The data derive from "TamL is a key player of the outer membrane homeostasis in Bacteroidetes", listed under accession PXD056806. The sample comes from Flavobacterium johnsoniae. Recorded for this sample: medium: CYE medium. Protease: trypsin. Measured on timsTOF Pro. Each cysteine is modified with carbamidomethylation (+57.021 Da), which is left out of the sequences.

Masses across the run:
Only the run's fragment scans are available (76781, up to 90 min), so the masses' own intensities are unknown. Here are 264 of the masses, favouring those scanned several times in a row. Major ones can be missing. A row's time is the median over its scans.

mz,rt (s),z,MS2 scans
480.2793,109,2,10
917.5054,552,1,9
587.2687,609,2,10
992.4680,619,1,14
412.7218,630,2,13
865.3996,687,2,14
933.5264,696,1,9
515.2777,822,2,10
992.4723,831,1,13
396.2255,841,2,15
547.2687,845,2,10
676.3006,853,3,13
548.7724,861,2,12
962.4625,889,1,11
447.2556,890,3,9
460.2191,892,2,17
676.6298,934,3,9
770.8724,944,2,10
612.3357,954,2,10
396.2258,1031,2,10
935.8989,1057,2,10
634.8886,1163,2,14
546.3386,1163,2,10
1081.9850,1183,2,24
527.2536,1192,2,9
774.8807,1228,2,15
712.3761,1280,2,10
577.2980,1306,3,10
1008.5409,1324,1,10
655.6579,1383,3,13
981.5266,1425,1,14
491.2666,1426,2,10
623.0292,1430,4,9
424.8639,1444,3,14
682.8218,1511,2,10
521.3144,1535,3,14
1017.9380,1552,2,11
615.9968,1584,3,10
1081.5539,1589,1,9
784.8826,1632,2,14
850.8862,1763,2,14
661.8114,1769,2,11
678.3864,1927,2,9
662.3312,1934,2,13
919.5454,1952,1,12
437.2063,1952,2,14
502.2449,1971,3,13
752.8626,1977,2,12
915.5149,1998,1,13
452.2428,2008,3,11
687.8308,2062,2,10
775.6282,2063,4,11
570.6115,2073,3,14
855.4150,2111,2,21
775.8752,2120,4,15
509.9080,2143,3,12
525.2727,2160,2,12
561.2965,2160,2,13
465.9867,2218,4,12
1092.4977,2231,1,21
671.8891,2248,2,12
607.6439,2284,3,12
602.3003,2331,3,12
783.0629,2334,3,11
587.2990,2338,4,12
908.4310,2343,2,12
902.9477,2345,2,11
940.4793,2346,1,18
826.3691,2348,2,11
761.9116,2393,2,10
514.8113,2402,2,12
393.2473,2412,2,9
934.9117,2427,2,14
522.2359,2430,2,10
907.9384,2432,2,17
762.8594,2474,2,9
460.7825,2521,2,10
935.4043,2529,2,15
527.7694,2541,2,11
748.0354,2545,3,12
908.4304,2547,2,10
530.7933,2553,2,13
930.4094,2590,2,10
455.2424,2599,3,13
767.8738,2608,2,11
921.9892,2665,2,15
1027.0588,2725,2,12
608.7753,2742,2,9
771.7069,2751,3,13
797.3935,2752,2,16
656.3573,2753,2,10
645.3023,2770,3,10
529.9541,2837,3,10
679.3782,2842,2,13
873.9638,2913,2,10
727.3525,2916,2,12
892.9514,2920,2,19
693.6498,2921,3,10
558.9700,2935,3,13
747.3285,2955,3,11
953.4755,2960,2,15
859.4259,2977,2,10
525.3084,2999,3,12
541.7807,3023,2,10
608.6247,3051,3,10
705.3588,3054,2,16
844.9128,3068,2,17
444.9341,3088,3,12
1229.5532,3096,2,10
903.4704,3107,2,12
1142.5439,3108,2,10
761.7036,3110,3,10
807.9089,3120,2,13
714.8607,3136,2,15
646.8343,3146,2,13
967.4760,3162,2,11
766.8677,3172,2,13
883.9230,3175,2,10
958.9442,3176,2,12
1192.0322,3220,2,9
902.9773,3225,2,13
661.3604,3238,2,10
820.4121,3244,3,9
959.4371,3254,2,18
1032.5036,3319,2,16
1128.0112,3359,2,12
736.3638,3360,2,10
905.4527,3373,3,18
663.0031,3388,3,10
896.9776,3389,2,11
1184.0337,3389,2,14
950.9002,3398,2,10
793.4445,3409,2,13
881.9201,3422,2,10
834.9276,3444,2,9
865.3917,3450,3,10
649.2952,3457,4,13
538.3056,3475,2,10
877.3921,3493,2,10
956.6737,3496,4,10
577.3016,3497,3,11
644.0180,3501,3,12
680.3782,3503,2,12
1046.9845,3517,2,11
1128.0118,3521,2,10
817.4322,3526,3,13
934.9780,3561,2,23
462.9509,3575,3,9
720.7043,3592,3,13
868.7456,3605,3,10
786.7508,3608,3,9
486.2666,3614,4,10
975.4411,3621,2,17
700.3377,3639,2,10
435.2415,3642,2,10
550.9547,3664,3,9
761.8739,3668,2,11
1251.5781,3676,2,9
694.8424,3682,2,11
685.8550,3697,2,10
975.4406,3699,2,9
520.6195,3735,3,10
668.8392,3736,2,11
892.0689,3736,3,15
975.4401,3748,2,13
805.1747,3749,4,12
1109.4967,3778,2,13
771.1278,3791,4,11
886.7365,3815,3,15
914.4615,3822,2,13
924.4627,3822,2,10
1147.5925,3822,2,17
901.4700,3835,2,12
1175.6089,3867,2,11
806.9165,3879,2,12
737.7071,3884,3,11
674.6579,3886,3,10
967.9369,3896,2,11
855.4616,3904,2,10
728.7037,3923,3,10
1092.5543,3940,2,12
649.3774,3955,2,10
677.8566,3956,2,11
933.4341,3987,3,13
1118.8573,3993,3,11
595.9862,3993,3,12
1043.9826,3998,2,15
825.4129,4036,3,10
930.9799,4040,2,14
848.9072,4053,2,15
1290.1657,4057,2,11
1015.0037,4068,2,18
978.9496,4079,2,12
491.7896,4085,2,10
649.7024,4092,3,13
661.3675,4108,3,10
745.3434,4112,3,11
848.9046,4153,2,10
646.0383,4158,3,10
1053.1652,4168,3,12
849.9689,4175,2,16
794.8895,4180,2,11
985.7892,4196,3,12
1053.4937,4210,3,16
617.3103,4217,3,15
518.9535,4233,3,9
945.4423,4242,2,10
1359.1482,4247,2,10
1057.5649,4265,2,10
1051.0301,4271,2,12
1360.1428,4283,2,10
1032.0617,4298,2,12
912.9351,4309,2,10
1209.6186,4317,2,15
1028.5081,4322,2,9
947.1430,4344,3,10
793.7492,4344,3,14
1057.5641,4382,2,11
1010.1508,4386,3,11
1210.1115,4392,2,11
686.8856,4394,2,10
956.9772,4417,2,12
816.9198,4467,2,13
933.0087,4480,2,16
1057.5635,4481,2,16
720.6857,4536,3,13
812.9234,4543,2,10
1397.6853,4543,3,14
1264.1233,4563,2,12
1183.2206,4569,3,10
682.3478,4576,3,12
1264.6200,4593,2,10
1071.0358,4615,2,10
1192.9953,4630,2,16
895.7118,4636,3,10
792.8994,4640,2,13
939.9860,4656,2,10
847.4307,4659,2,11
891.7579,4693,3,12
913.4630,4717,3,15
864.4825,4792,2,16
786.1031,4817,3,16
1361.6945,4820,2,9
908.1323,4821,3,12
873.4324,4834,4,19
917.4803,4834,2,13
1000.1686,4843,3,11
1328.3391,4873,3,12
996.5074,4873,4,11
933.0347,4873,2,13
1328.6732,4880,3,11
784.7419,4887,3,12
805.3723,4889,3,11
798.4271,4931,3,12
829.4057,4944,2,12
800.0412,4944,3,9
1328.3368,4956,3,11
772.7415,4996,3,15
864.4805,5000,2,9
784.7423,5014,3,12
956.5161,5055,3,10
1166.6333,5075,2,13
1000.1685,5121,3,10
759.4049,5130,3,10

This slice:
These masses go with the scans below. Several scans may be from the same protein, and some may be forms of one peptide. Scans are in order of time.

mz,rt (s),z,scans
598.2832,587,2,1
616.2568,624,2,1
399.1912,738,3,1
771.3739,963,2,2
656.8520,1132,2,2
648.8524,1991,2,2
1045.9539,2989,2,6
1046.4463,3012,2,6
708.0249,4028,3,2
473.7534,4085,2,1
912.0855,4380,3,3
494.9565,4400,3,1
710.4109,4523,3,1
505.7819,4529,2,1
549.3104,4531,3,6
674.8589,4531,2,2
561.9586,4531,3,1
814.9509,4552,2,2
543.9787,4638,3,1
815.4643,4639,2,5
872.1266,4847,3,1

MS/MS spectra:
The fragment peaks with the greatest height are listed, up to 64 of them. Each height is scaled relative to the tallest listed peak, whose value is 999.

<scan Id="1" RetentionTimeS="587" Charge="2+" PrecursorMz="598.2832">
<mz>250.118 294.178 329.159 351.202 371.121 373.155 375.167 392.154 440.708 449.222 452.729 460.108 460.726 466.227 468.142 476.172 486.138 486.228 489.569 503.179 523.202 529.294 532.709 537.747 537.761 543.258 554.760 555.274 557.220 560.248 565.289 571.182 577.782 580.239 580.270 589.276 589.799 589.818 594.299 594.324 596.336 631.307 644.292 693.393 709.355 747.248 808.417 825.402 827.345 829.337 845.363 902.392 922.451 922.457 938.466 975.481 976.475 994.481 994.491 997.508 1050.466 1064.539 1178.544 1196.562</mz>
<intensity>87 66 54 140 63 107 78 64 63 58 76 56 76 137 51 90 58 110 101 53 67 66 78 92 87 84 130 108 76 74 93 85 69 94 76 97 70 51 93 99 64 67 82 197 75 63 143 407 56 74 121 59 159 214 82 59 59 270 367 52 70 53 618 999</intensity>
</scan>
Best match: SNGEDVKDGFK
Reliability: 99%
Runners-up: nothing close
Matched peaks:
m/z 294.178: y2
m/z 351.202: y3
m/z 466.227: y4
m/z 594.324: y5
m/z 693.393: y6
m/z 808.417: y7
m/z 994.481: y9
m/z 554.760: y10^2+
m/z 503.179: b5
m/z 845.363: b8
m/z 902.392: b9
m/z 460.726: y8-NH3^2+
m/z 976.475: y9-H2O
m/z 371.121: b4-NH3
m/z 827.345: b8-H2O
m/z 589.276: p-H2O^2+

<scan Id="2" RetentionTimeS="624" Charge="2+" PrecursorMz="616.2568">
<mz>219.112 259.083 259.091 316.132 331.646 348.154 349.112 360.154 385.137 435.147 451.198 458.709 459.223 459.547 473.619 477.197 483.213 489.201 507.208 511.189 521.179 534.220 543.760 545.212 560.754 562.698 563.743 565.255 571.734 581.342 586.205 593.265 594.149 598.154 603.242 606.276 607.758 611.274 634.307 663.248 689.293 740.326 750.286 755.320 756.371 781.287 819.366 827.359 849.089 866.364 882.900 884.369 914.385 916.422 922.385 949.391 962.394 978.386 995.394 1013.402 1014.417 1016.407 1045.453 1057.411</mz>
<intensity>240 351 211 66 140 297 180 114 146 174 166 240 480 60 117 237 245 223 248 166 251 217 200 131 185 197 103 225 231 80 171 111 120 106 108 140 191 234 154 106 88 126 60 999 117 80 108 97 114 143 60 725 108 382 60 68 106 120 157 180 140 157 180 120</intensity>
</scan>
Best match: AFEEGSETM[Oxidation]SK
Reliability: 90%
Runners-up: nothing close
Matched peaks:
m/z 611.274: y5
m/z 755.320: y7
m/z 884.369: y8
m/z 1013.402: y9
m/z 507.208: y9^2+
m/z 219.112: b2
m/z 348.154: b3
m/z 477.197: b4
m/z 534.220: b5
m/z 750.286: b7
m/z 593.265: y5-H2O
m/z 634.307: y6-CH4SO
m/z 866.364: y8-H2O
m/z 995.394: y9-H2O
m/z 571.734: y10-H2O^2+
m/z 603.242: b6-H2O
m/z 607.758: p-NH3^2+

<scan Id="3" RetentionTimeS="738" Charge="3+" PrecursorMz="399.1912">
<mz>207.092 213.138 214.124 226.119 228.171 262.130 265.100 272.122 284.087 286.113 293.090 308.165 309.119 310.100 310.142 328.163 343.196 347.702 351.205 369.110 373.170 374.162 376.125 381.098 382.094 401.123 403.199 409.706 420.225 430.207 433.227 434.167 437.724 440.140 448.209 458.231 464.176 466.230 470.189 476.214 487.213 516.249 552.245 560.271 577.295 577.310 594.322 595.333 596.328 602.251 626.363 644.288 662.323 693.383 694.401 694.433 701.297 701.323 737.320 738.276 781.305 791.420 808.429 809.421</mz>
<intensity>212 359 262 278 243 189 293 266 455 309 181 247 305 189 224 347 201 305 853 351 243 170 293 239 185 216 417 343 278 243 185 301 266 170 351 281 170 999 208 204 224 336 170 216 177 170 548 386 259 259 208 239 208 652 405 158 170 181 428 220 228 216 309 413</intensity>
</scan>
The same neutral mass as scan 1, at another charge, but 3 min later. Shared peaks include that scan's y3, y4, y5, y6 and y7.
Best match: SNGEDVKDGFK
Reliability: 99%
Runners-up: nothing close
Matched peaks:
m/z 351.205: y3
m/z 466.230: y4
m/z 594.322: y5
m/z 693.383: y6
m/z 808.429: y7
m/z 602.251: b6
m/z 577.295: y5-NH3
m/z 343.196: internal DVK

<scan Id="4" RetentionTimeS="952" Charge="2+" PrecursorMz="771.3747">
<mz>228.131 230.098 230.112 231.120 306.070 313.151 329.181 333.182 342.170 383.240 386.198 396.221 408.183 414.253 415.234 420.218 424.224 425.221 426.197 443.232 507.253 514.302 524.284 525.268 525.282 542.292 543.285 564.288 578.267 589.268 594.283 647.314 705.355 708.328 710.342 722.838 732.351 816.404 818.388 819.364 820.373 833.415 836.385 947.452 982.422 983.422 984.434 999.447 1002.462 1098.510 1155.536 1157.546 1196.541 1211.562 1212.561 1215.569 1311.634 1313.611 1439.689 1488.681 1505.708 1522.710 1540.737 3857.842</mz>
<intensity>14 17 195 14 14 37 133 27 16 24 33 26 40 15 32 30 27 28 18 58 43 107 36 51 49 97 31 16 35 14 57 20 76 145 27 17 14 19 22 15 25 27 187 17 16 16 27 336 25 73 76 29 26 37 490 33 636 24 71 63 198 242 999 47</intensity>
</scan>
Best match: not identified
Seems to contain ions of: TQVGGVYQNSSSTGR/2 at m/z 770.87, with b2 230.112, b3 329.181, y4 420.218, y5 507.253, b6 542.292, y6 594.283, b7 705.355, y7 708.328, b8 833.415, y8 836.385, b9 947.452, y9 999.447, y10 1098.510, y11 1155.536, y12 1212.561, y13 1311.634, y14 1439.689

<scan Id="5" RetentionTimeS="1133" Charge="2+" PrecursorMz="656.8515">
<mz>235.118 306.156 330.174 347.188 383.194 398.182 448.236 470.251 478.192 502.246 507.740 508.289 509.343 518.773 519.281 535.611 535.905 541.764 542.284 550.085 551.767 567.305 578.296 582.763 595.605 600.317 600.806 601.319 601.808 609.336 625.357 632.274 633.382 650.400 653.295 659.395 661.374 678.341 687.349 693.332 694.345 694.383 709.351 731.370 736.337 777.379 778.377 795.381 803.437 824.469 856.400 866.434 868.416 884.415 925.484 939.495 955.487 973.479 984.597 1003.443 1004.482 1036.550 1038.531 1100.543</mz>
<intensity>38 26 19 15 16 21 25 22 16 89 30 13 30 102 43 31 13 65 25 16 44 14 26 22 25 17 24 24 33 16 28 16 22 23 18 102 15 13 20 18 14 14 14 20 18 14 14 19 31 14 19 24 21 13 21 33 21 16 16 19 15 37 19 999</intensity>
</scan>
Best match: IVPHATM[Oxidation]SIEAK
Reliability: 99%
Runners-up: nothing close
Matched peaks:
m/z 347.188: y3
m/z 694.345: y6
m/z 795.381: y7
m/z 866.434: y8
m/z 502.246: y9^2+
m/z 1100.543: y10
m/z 600.317: y11^2+
m/z 777.379: y7-H2O
m/z 778.377: y7-NH3
m/z 939.495: y9-CH4SO
m/z 470.251: y9-CH4SO^2+
m/z 1036.550: y10-CH4SO
m/z 541.764: y10-H2O^2+
m/z 235.118: internal PH
m/z 306.156: internal PHA

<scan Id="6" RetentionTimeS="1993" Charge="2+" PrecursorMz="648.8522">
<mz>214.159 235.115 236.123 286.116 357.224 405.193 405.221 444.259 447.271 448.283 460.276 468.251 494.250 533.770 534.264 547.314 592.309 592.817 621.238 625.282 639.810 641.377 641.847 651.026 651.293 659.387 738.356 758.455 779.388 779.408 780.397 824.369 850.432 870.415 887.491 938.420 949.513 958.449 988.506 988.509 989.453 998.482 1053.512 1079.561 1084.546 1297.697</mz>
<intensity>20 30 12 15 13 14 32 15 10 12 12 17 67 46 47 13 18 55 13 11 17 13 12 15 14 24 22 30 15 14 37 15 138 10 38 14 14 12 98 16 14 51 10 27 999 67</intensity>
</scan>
Against scan 5, this peptide measures about 16.00 Da lighter. Shifted by that mass, divided by the ion's charge: scan 5's y7 to 779.388, y8 to 850.432, y9^2+ to 494.250, y10 to 1084.546, y11^2+ to 592.309.
Best match: IVPHATMSIEAK
Reliability: 99%
Runners-up: nothing close
Matched peaks:
m/z 460.276: y4
m/z 547.314: y5
m/z 779.388: y7
m/z 850.432: y8
m/z 494.250: y9^2+
m/z 1084.546: y10
m/z 592.309: y11^2+
m/z 447.271: b4
m/z 1079.561: b10
m/z 533.770: y10-H2O^2+
m/z 534.264: y10-NH3^2+
m/z 405.221: internal VPHA

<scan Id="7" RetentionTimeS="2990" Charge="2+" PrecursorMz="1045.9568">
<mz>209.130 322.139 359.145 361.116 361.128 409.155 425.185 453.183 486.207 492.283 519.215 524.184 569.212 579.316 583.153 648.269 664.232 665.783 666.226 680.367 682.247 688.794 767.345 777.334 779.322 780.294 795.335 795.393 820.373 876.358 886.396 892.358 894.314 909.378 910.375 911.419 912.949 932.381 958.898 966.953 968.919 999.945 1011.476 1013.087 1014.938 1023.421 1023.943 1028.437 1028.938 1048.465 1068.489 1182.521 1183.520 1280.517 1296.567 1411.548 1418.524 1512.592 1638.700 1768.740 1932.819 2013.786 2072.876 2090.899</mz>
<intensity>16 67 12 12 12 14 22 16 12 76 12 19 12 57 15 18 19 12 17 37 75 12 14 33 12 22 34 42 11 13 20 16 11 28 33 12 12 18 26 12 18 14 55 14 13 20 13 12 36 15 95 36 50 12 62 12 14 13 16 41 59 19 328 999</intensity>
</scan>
Best match: SAYMNDLNNGTDDTSPTFK
Reliability: 99%
Runners-up: nothing close
Matched peaks:
m/z 492.283: y4
m/z 579.316: y5
m/z 680.367: y6
m/z 795.393: y7
m/z 1011.476: y9
m/z 1068.489: y10
m/z 1182.521: y11
m/z 1296.567: y12
m/z 1638.700: y15
m/z 1932.819: y17
m/z 322.139: b3
m/z 453.183: b4
m/z 682.247: b6
m/z 795.335: b7
m/z 909.378: b8
m/z 1023.421: b9
m/z 1411.548: b13
m/z 1512.592: b14
m/z 664.232: b6-H2O
m/z 777.334: b7-H2O
m/z 892.358: b8-NH3
m/z 425.185: a4
m/z 767.345: a7
m/z 2090.899: p
m/z 361.116: internal MND
m/z 409.155: internal YMN
m/z 524.184: internal YMND
m/z 1183.520: y11 13C

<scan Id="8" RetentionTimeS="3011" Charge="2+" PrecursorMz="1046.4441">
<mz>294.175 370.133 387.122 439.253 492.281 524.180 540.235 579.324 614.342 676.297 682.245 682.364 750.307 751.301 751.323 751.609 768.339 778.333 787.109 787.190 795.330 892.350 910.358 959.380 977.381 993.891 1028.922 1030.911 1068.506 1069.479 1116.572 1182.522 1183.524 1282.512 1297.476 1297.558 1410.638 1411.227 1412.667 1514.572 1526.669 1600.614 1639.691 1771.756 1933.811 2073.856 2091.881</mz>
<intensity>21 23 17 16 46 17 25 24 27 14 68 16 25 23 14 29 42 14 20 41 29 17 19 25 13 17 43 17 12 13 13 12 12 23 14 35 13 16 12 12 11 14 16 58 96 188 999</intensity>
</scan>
Relative to scan 7, the neutral mass is about 0.97 Da heavier. Shared peaks include that scan's b6, b7, y4, y5, y10 and y11. Moved by the same mass: that scan's b8 to 910.358, y12 to 1297.558, y15 to 1639.691, y17 to 1933.811.
Best match: SAYMNDLN[Deamidated]NGTDDTSPTFK
Reliability: 95%
Runners-up: nothing close
Matched peaks:
m/z 294.175: y2
m/z 492.281: y4
m/z 579.324: y5
m/z 1068.506: y10
m/z 1182.522: y11
m/z 1297.558: y12
m/z 1410.638: y13
m/z 1639.691: y15
m/z 1933.811: y17
m/z 682.245: b6
m/z 795.330: b7
m/z 910.358: b8
m/z 1297.476: b12
m/z 1600.614: b15
m/z 892.350: b8-H2O
m/z 2091.881: p
m/z 1183.524: y11 13C

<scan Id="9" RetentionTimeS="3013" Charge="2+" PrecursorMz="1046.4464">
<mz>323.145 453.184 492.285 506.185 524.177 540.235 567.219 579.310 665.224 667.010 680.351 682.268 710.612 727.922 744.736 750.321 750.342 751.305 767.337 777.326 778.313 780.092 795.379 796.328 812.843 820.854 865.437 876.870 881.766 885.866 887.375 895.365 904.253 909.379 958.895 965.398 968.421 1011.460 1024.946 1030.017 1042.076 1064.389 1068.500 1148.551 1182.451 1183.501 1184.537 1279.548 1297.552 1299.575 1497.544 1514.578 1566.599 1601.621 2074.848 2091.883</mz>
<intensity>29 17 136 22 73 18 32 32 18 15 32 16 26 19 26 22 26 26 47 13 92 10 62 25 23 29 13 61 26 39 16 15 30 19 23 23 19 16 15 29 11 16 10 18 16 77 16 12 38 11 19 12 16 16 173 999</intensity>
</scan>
The same precursor as scan 8 and at about the same time. A modification may sit on another residue here, which would move the fragments between the two sites. Shared peaks include that scan's y4, y10 and y12.
Best match: SAYMNDLNN[Deamidated]GTDDTSPTFK
Reliability: 90%
Runners-up: nothing close
Matched peaks:
m/z 492.285: y4
m/z 579.310: y5
m/z 680.351: y6
m/z 795.379: y7
m/z 1011.460: y9
m/z 1068.500: y10
m/z 1183.501: y11
m/z 1297.552: y12
m/z 885.866: y16^2+
m/z 453.184: b4
m/z 567.219: b5
m/z 909.379: b8
m/z 1182.451: b11
m/z 1279.548: y12-H2O
m/z 876.870: y16-H2O^2+
m/z 958.895: y17-NH3^2+
m/z 665.224: b6-NH3
m/z 777.326: b7-H2O
m/z 778.313: b7-NH3
m/z 1064.389: b10-NH3
m/z 524.177: internal YMND

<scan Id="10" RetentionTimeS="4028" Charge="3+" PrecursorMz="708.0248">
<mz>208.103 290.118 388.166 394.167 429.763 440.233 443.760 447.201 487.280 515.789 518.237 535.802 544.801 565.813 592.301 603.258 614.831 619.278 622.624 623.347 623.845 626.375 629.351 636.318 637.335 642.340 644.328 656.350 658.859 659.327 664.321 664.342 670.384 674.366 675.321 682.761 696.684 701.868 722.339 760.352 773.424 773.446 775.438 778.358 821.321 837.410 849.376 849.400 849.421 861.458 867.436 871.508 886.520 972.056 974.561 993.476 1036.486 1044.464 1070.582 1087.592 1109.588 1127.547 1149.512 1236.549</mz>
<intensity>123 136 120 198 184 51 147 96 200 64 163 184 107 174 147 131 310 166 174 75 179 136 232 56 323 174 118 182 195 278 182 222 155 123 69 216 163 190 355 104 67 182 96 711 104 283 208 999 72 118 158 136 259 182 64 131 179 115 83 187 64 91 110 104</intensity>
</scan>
Best match: FGVKGGLNLSNWAGGDVSDTK
Reliability: 90%
Runners-up: nothing close
Matched peaks:
m/z 664.321: y6
m/z 778.358: y8
m/z 849.400: y9
m/z 518.237: y10^2+
m/z 1149.512: y11
m/z 1236.549: y12
m/z 675.321: y13^2+
m/z 773.424: b8
m/z 886.520: b9
m/z 443.760: b9^2+
m/z 487.280: b10^2+
m/z 1087.592: b11
m/z 637.335: b12^2+
m/z 760.352: y8-H2O
m/z 1070.582: b11-NH3
m/z 664.342: b13-NH3^2+

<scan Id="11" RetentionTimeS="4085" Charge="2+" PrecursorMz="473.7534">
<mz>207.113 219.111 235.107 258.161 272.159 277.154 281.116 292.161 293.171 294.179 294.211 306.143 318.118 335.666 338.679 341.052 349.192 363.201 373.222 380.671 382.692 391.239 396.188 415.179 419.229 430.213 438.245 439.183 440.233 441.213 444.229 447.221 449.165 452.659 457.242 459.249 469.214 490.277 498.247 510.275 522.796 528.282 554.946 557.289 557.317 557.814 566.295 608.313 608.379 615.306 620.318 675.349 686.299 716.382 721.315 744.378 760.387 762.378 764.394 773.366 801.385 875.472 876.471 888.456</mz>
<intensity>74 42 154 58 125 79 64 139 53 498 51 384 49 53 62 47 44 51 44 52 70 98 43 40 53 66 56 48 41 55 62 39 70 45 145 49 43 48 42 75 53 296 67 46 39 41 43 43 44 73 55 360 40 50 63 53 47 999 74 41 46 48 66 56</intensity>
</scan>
Best match: ALSFAYKF
Reliability: 99%
Runners-up: nothing close
Matched peaks:
m/z 294.179: y2
m/z 457.242: y3
m/z 528.282: y4
m/z 675.349: y5
m/z 762.378: y6
m/z 875.472: y7
m/z 438.245: y7^2+
m/z 272.159: b3
m/z 419.229: b4
m/z 277.154: y2-NH3
m/z 744.378: y6-H2O
m/z 764.394: b7-NH3
m/z 207.113: internal SF-CO
m/z 219.111: internal FA
m/z 235.107: internal SF
m/z 306.143: internal SFA
m/z 363.201: internal AYK

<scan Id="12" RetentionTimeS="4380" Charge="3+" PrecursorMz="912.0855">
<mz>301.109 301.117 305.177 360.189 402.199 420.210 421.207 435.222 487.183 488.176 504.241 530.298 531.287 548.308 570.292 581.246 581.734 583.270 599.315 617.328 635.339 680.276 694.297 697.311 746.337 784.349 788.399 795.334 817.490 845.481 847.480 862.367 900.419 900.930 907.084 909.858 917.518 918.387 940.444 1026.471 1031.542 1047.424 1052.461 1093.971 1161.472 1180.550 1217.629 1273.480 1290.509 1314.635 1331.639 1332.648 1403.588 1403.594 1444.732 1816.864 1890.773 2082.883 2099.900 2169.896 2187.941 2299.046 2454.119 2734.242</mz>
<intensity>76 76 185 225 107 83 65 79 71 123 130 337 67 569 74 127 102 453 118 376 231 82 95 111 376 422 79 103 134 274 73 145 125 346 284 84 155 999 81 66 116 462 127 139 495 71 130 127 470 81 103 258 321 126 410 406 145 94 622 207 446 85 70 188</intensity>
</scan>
Best match: YTIGLSPLADNADIENEGDYYDSAK
Reliability: 99%
Runners-up: nothing close
Matched peaks:
m/z 305.177: y3
m/z 420.210: y4
m/z 583.270: y5
m/z 746.337: y6
m/z 918.387: y8
m/z 1047.424: y9
m/z 1161.472: y10
m/z 581.246: y10^2+
m/z 1290.509: y11
m/z 1403.594: y12
m/z 795.334: y14^2+
m/z 909.858: y16^2+
m/z 2099.900: y19
m/z 1093.971: y20^2+
m/z 435.222: b4
m/z 548.308: b5
m/z 635.339: b6
m/z 845.481: b8
m/z 1031.542: b10
m/z 1331.639: b13
m/z 1444.732: b14
m/z 1816.864: b17
m/z 402.199: y4-H2O
m/z 1273.480: y11-NH3
m/z 2082.883: y19-NH3
m/z 2169.896: y20-NH3
m/z 360.189: b3-H2O
m/z 530.298: b5-H2O
m/z 617.328: b6-H2O
m/z 1314.635: b13-NH3
m/z 2734.242: p

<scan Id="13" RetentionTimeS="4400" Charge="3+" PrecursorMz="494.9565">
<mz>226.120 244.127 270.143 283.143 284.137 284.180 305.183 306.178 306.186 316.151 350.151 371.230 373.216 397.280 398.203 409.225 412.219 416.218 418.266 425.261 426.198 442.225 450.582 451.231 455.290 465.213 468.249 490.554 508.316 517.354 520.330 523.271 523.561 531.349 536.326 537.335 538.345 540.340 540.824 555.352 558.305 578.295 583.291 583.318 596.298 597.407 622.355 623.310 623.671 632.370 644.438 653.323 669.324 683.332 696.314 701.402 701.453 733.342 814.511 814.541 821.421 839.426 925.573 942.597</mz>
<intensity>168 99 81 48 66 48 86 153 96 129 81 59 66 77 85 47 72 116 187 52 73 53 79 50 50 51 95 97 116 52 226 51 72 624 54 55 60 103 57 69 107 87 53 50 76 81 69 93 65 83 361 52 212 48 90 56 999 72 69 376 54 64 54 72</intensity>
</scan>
Best match: SVEAGPQLGILLSAK
Reliability: 99%
Runners-up: nothing close
Matched peaks:
m/z 305.183: y3
m/z 418.266: y4
m/z 531.349: y5
m/z 644.438: y6
m/z 701.453: y7
m/z 814.541: y8
m/z 942.597: y9
m/z 520.330: y10^2+
m/z 316.151: b3
m/z 669.324: b7
m/z 839.426: b9
m/z 925.573: y9-NH3
m/z 426.198: b5-H2O
m/z 821.421: b9-H2O
m/z 226.120: internal PQ
m/z 283.143: internal GPQ
m/z 397.280: internal LGIL

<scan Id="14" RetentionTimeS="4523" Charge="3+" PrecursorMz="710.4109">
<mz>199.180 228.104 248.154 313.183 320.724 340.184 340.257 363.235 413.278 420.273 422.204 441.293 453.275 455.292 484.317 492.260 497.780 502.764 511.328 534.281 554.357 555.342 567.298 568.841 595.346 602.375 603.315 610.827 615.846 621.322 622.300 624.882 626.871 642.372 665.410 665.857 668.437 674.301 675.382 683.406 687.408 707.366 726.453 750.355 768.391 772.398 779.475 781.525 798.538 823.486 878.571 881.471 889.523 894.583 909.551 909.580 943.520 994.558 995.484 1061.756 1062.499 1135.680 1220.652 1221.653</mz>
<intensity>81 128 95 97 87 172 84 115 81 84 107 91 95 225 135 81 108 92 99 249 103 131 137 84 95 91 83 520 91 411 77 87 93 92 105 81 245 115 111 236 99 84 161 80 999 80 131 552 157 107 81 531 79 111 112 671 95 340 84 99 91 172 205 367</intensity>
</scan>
Best match: IIEKLAIQPELLFSTQGTK
Reliability: 99%
Runners-up: nothing close
Matched peaks:
m/z 534.281: y5
m/z 621.322: y6
m/z 768.391: y7
m/z 881.471: y8
m/z 994.558: y9
m/z 497.780: y9^2+
m/z 1220.652: y11
m/z 610.827: y11^2+
m/z 484.317: b4
m/z 668.437: b6
m/z 781.525: b7
m/z 909.580: b8
m/z 455.292: b8^2+
m/z 1135.680: b10
m/z 624.882: b11^2+
m/z 603.315: y6-H2O
m/z 665.857: y12-H2O^2+
m/z 943.520: y17-NH3^2+
m/z 199.180: a2

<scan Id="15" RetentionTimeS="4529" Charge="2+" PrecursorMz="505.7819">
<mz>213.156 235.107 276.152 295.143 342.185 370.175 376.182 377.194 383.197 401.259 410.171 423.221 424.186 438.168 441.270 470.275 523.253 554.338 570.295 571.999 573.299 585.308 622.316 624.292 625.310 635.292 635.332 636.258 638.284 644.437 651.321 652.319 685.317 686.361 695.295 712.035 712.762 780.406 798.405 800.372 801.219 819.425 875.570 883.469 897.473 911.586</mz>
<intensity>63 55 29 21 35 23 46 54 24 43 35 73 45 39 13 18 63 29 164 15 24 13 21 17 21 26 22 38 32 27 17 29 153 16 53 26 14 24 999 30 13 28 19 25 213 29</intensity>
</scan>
Best match: LVLDFFEK
Reliability: 99%
Runners-up: nothing close
Matched peaks:
m/z 276.152: y2
m/z 423.221: y3
m/z 570.295: y4
m/z 685.317: y5
m/z 798.405: y6
m/z 897.473: y7
m/z 213.156: b2
m/z 441.270: b4
m/z 780.406: y6-H2O
m/z 295.143: internal FF
m/z 410.171: internal DFF
m/z 424.186: internal FFE
m/z 523.253: internal LDFF

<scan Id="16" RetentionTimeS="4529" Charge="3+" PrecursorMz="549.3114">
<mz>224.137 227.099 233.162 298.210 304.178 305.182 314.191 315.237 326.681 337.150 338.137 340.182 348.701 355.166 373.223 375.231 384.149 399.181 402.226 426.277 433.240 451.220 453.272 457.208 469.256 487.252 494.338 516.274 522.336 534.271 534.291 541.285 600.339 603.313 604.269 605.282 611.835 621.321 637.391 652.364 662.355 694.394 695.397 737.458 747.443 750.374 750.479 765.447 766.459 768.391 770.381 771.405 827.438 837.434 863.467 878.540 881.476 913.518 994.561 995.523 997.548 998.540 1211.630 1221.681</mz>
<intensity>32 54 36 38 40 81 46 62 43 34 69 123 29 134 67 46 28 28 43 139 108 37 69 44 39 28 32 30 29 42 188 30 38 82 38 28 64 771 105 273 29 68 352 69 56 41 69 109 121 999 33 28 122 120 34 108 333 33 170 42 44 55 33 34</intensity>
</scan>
Relative to scan 14, this peptide measures about 483.30 Da lighter. Recurring here: scan 14's y5, y6, y7, y8 and y9. Moved by the same mass: that scan's b8 to 426.277 (b4 here).
Best match: LAIQPELLFSTQGTK
Reliability: 99%
Runners-up: nothing close
Matched peaks:
m/z 305.182: y3
m/z 433.240: y4
m/z 534.291: y5
m/z 621.321: y6
m/z 768.391: y7
m/z 881.476: y8
m/z 994.561: y9
m/z 298.210: b3
m/z 426.277: b4
m/z 652.364: b6
m/z 765.447: b7
m/z 878.540: b8
m/z 516.274: y5-H2O
m/z 603.313: y6-H2O
m/z 750.374: y7-H2O
m/z 863.467: y8-H2O
m/z 747.443: b7-H2O
m/z 737.458: a7
m/z 453.272: internal PELL
m/z 600.339: internal PELLF

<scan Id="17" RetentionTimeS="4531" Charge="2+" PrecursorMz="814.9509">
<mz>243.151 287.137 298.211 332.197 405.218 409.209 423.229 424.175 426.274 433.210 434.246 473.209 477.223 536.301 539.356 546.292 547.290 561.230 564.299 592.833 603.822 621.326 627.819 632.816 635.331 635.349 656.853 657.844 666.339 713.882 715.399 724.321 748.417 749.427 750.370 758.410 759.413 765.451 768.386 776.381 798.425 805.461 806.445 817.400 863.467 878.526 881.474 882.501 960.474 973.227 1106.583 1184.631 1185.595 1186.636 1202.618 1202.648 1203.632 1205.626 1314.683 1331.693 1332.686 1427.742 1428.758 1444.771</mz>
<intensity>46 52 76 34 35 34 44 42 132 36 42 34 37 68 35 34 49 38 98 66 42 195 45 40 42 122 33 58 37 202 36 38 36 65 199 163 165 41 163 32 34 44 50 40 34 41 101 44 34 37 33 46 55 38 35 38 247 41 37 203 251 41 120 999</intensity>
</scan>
Best match: unassigned

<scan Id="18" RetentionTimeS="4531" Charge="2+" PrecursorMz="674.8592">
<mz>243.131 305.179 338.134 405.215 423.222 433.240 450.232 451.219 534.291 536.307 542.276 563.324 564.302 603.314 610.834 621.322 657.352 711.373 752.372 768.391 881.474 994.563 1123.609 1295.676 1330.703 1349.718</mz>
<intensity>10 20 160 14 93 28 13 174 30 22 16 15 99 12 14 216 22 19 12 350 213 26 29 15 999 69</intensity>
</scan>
Relative to scan 16, this peptide measures about 297.21 Da lighter. Recurring here: scan 16's y3, y4, y5, y6, y7, y8 and y9.
Best match: QPELLFSTQGTK
Reliability: 99%
Runners-up: nothing close
Matched peaks:
m/z 305.179: y3
m/z 433.240: y4
m/z 534.291: y5
m/z 621.322: y6
m/z 768.391: y7
m/z 881.474: y8
m/z 994.563: y9
m/z 1123.609: y10
m/z 610.834: y11^2+
m/z 603.314: y6-H2O
m/z 338.134: b3-NH3
m/z 450.232: b4-H2O
m/z 451.219: b4-NH3
m/z 563.324: b5-H2O
m/z 564.302: b5-NH3
m/z 711.373: b6-NH3

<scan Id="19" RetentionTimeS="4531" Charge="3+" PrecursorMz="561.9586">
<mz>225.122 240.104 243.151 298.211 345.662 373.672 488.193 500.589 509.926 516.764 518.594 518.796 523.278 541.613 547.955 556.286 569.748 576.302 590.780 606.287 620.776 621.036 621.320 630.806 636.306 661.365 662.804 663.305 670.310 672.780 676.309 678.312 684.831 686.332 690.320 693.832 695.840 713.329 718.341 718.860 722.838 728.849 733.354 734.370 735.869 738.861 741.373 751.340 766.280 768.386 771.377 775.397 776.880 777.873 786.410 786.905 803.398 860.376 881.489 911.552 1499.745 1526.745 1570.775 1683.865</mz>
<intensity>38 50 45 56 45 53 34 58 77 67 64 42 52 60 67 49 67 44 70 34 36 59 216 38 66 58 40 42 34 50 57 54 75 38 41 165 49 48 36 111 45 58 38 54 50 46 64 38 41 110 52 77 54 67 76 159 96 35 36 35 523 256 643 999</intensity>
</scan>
Compared with scan 16, this peptide measures about 37.94 Da heavier. Recurring here: that scan's b3, y6 and y7. Moved by the same mass: that scan's b6 to 690.320, b7 to 803.398.
Best match: LAIQPELLFSTQGTK + a calcium ion in place of two protons (+37.947 Da) (site open)
Reliability: 90%
Runners-up: nothing close
Matched peaks:
m/z 621.320: y6
m/z 768.386: y7
m/z 693.832: y12^2+
m/z 1499.745: y13
m/z 1570.775: y14
m/z 298.211: b3
m/z 690.320: b6
m/z 803.398: b7
m/z 684.831: y12-H2O^2+
m/z 741.373: y13-H2O^2+
m/z 776.880: y14-H2O^2+
m/z 775.397: a7
m/z 556.286: p-NH3^3+
m/z 1683.865: p

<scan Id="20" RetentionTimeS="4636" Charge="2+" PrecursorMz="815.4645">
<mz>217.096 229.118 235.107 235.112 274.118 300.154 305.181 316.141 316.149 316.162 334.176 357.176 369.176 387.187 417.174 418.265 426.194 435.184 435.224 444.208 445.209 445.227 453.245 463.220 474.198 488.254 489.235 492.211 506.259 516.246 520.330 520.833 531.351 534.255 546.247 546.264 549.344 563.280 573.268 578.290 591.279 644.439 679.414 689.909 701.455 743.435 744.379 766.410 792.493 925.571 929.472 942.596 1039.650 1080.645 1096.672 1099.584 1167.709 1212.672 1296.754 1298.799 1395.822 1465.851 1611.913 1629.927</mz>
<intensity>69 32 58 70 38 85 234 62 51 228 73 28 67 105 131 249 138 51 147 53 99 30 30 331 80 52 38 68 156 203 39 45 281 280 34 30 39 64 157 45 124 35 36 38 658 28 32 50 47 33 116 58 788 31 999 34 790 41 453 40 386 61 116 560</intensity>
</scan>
Relative to scan 13, the neutral mass is about 147.07 Da heavier. Shared peaks include that scan's y3, y4, y5, y6, y7, y9 and y10^2+. Moved by the same mass: scan 13's b3 to 463.220 (b4 here).
Best match: FSVEAGPQLGILLSAK
Reliability: 99%
Runners-up: nothing close
Matched peaks:
m/z 305.181: y3
m/z 418.265: y4
m/z 531.351: y5
m/z 644.439: y6
m/z 701.455: y7
m/z 942.596: y9
m/z 1039.650: y10
m/z 520.330: y10^2+
m/z 1096.672: y11
m/z 1167.709: y12
m/z 1296.754: y13
m/z 1395.822: y14
m/z 235.107: b2
m/z 334.176: b3
m/z 463.220: b4
m/z 534.255: b5
m/z 591.279: b6
m/z 929.472: b9
m/z 1099.584: b11
m/z 1212.672: b12
m/z 925.571: y9-NH3
m/z 689.909: y14-NH3^2+
m/z 217.096: b2-H2O
m/z 316.162: b3-H2O
m/z 445.209: b4-H2O
m/z 516.246: b5-H2O
m/z 573.268: b6-H2O
m/z 435.224: a4
m/z 506.259: a5
m/z 563.280: a6
m/z 1629.927: p
m/z 229.118: internal VE
m/z 300.154: internal VEA
m/z 316.149: internal SVE
m/z 357.176: internal VEAG
m/z 387.187: internal SVEA
m/z 520.833: y10^2+ 13C

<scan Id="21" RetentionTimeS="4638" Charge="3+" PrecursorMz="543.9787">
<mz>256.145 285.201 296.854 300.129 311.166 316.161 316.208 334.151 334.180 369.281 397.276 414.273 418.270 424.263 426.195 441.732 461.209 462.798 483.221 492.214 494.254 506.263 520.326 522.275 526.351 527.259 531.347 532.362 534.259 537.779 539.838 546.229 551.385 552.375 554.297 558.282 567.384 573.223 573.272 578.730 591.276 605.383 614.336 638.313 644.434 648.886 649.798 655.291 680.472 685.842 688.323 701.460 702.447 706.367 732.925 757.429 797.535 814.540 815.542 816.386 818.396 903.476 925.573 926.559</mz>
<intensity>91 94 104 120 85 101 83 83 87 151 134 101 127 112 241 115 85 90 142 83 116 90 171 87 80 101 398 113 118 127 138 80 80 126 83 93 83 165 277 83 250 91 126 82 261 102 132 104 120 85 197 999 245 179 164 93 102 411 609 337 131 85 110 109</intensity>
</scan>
The same neutral mass as scan 20, at another charge and at about the same time. Shared peaks include that scan's b3, b5, b6, y4, y5, y6, y7 and y10^2+.
Best match: FSVEAGPQLGILLSAK
Reliability: 99%
Runners-up: nothing close
Matched peaks:
m/z 418.270: y4
m/z 531.347: y5
m/z 644.434: y6
m/z 701.460: y7
m/z 814.540: y8
m/z 520.326: y10^2+
m/z 648.886: y13^2+
m/z 334.180: b3
m/z 534.259: b5
m/z 591.276: b6
m/z 688.323: b7
m/z 816.386: b8
m/z 925.573: y9-NH3
m/z 462.798: y9-H2O^2+
m/z 539.838: y11-H2O^2+
m/z 732.925: y15-H2O^2+
m/z 316.161: b3-H2O
m/z 573.272: b6-H2O
m/z 506.263: a5

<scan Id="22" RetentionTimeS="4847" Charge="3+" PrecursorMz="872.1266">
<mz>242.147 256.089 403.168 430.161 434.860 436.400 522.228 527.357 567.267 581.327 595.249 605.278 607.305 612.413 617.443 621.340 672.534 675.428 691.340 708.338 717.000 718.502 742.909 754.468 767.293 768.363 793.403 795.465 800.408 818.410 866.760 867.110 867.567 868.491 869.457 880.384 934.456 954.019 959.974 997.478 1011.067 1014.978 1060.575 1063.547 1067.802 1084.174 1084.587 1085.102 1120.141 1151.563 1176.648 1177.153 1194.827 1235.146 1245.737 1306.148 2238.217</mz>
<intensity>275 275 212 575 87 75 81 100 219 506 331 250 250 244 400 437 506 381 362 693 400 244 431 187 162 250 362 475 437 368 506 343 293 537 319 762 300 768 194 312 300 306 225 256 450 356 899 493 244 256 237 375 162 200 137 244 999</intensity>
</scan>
Best match: FDGGAFLGDFDVKTNYLNIPVLAK
Reliability: 90%
Runners-up: nothing close
Matched peaks:
m/z 527.357: y5
m/z 867.567: y8
m/z 1245.737: y11
m/z 954.019: y17^2+
m/z 2238.217: y20
m/z 1176.648: y22^2+
m/z 595.249: b6
m/z 708.338: b7
m/z 880.384: b9
m/z 1177.153: y22^2+ 13C

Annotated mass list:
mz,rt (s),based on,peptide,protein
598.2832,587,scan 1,SNGEDVKDGFK,Outer membrane protein beta-barrel domain-containing protein (A5FNR0)
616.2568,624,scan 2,AFEEGSETM[Oxidation]SK,"Transcriptional regulator, TraR/DksA family (A0A1M5S3S5)"
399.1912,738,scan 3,SNGEDVKDGFK,Outer membrane protein beta-barrel domain-containing protein (A5FNR0)
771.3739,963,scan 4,not assigned,-
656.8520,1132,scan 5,IVPHATM[Oxidation]SIEAK,"Transcriptional regulator, TraR/DksA family (A0A1M5S3S5)"
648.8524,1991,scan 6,IVPHATMSIEAK,"Transcriptional regulator, TraR/DksA family (A0A1M5S3S5)"
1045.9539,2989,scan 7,SAYMNDLNNGTDDTSPTFK,"Transcriptional regulator, TraR/DksA family (A0A1M5S3S5)"
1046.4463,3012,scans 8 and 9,SAYMNDLN[Deamidated]NGTDDTSPTFK,"Transcriptional regulator, TraR/DksA family (A0A1M5S3S5)"
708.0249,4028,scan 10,FGVKGGLNLSNWAGGDVSDTK,Outer membrane protein beta-barrel domain-containing protein (A5FNR0)
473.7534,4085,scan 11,ALSFAYKF,Outer membrane protein beta-barrel domain-containing protein (A5FNR0)
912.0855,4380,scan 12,YTIGLSPLADNADIENEGDYYDSAK,Outer membrane protein beta-barrel domain-containing protein (A5FNR0)
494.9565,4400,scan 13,SVEAGPQLGILLSAK,Outer membrane protein beta-barrel domain-containing protein (A5FNR0)
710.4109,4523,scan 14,IIEKLAIQPELLFSTQGTK,Outer membrane protein beta-barrel domain-containing protein (A5FNR0)
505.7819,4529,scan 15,LVLDFFEK,PfkB domain protein (A5FCM4)
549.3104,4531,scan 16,LAIQPELLFSTQGTK,Outer membrane protein beta-barrel domain-containing protein (A5FNR0)
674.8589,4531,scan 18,QPELLFSTQGTK,Outer membrane protein beta-barrel domain-containing protein (A5FNR0)
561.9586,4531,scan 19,LAIQPELLFSTQGTK + a calcium ion in place of two protons (+37.947 Da) (site open),Outer membrane protein beta-barrel domain-containing protein (A5FNR0)
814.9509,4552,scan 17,not assigned,-
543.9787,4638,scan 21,FSVEAGPQLGILLSAK,Outer membrane protein beta-barrel domain-containing protein (A5FNR0)
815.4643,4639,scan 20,FSVEAGPQLGILLSAK,Outer membrane protein beta-barrel domain-containing protein (A5FNR0)
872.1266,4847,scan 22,FDGGAFLGDFDVKTNYLNIPVLAK,Outer membrane protein beta-barrel domain-containing protein (A5FNR0)

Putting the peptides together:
- Scans 1, 3, 10, 11, 12, 13, 14, 16, 18, 19, 20, 21 and 22: 10 peptides of Outer membrane protein beta-barrel domain-containing protein (Fjoh_0125, A5FNR0). These scans cover residues 24-44, 59-101, 108-134, 158-182 and 187-194 of its 194 residues.
- Scans 2, 5, 6, 7, 8 and 9: 3 peptides of Transcriptional regulator, TraR/DksA family (SAMN05444388_109111, A0A1M5S3S5). These scans cover residues 36-65 and 111-122 of its 126 residues.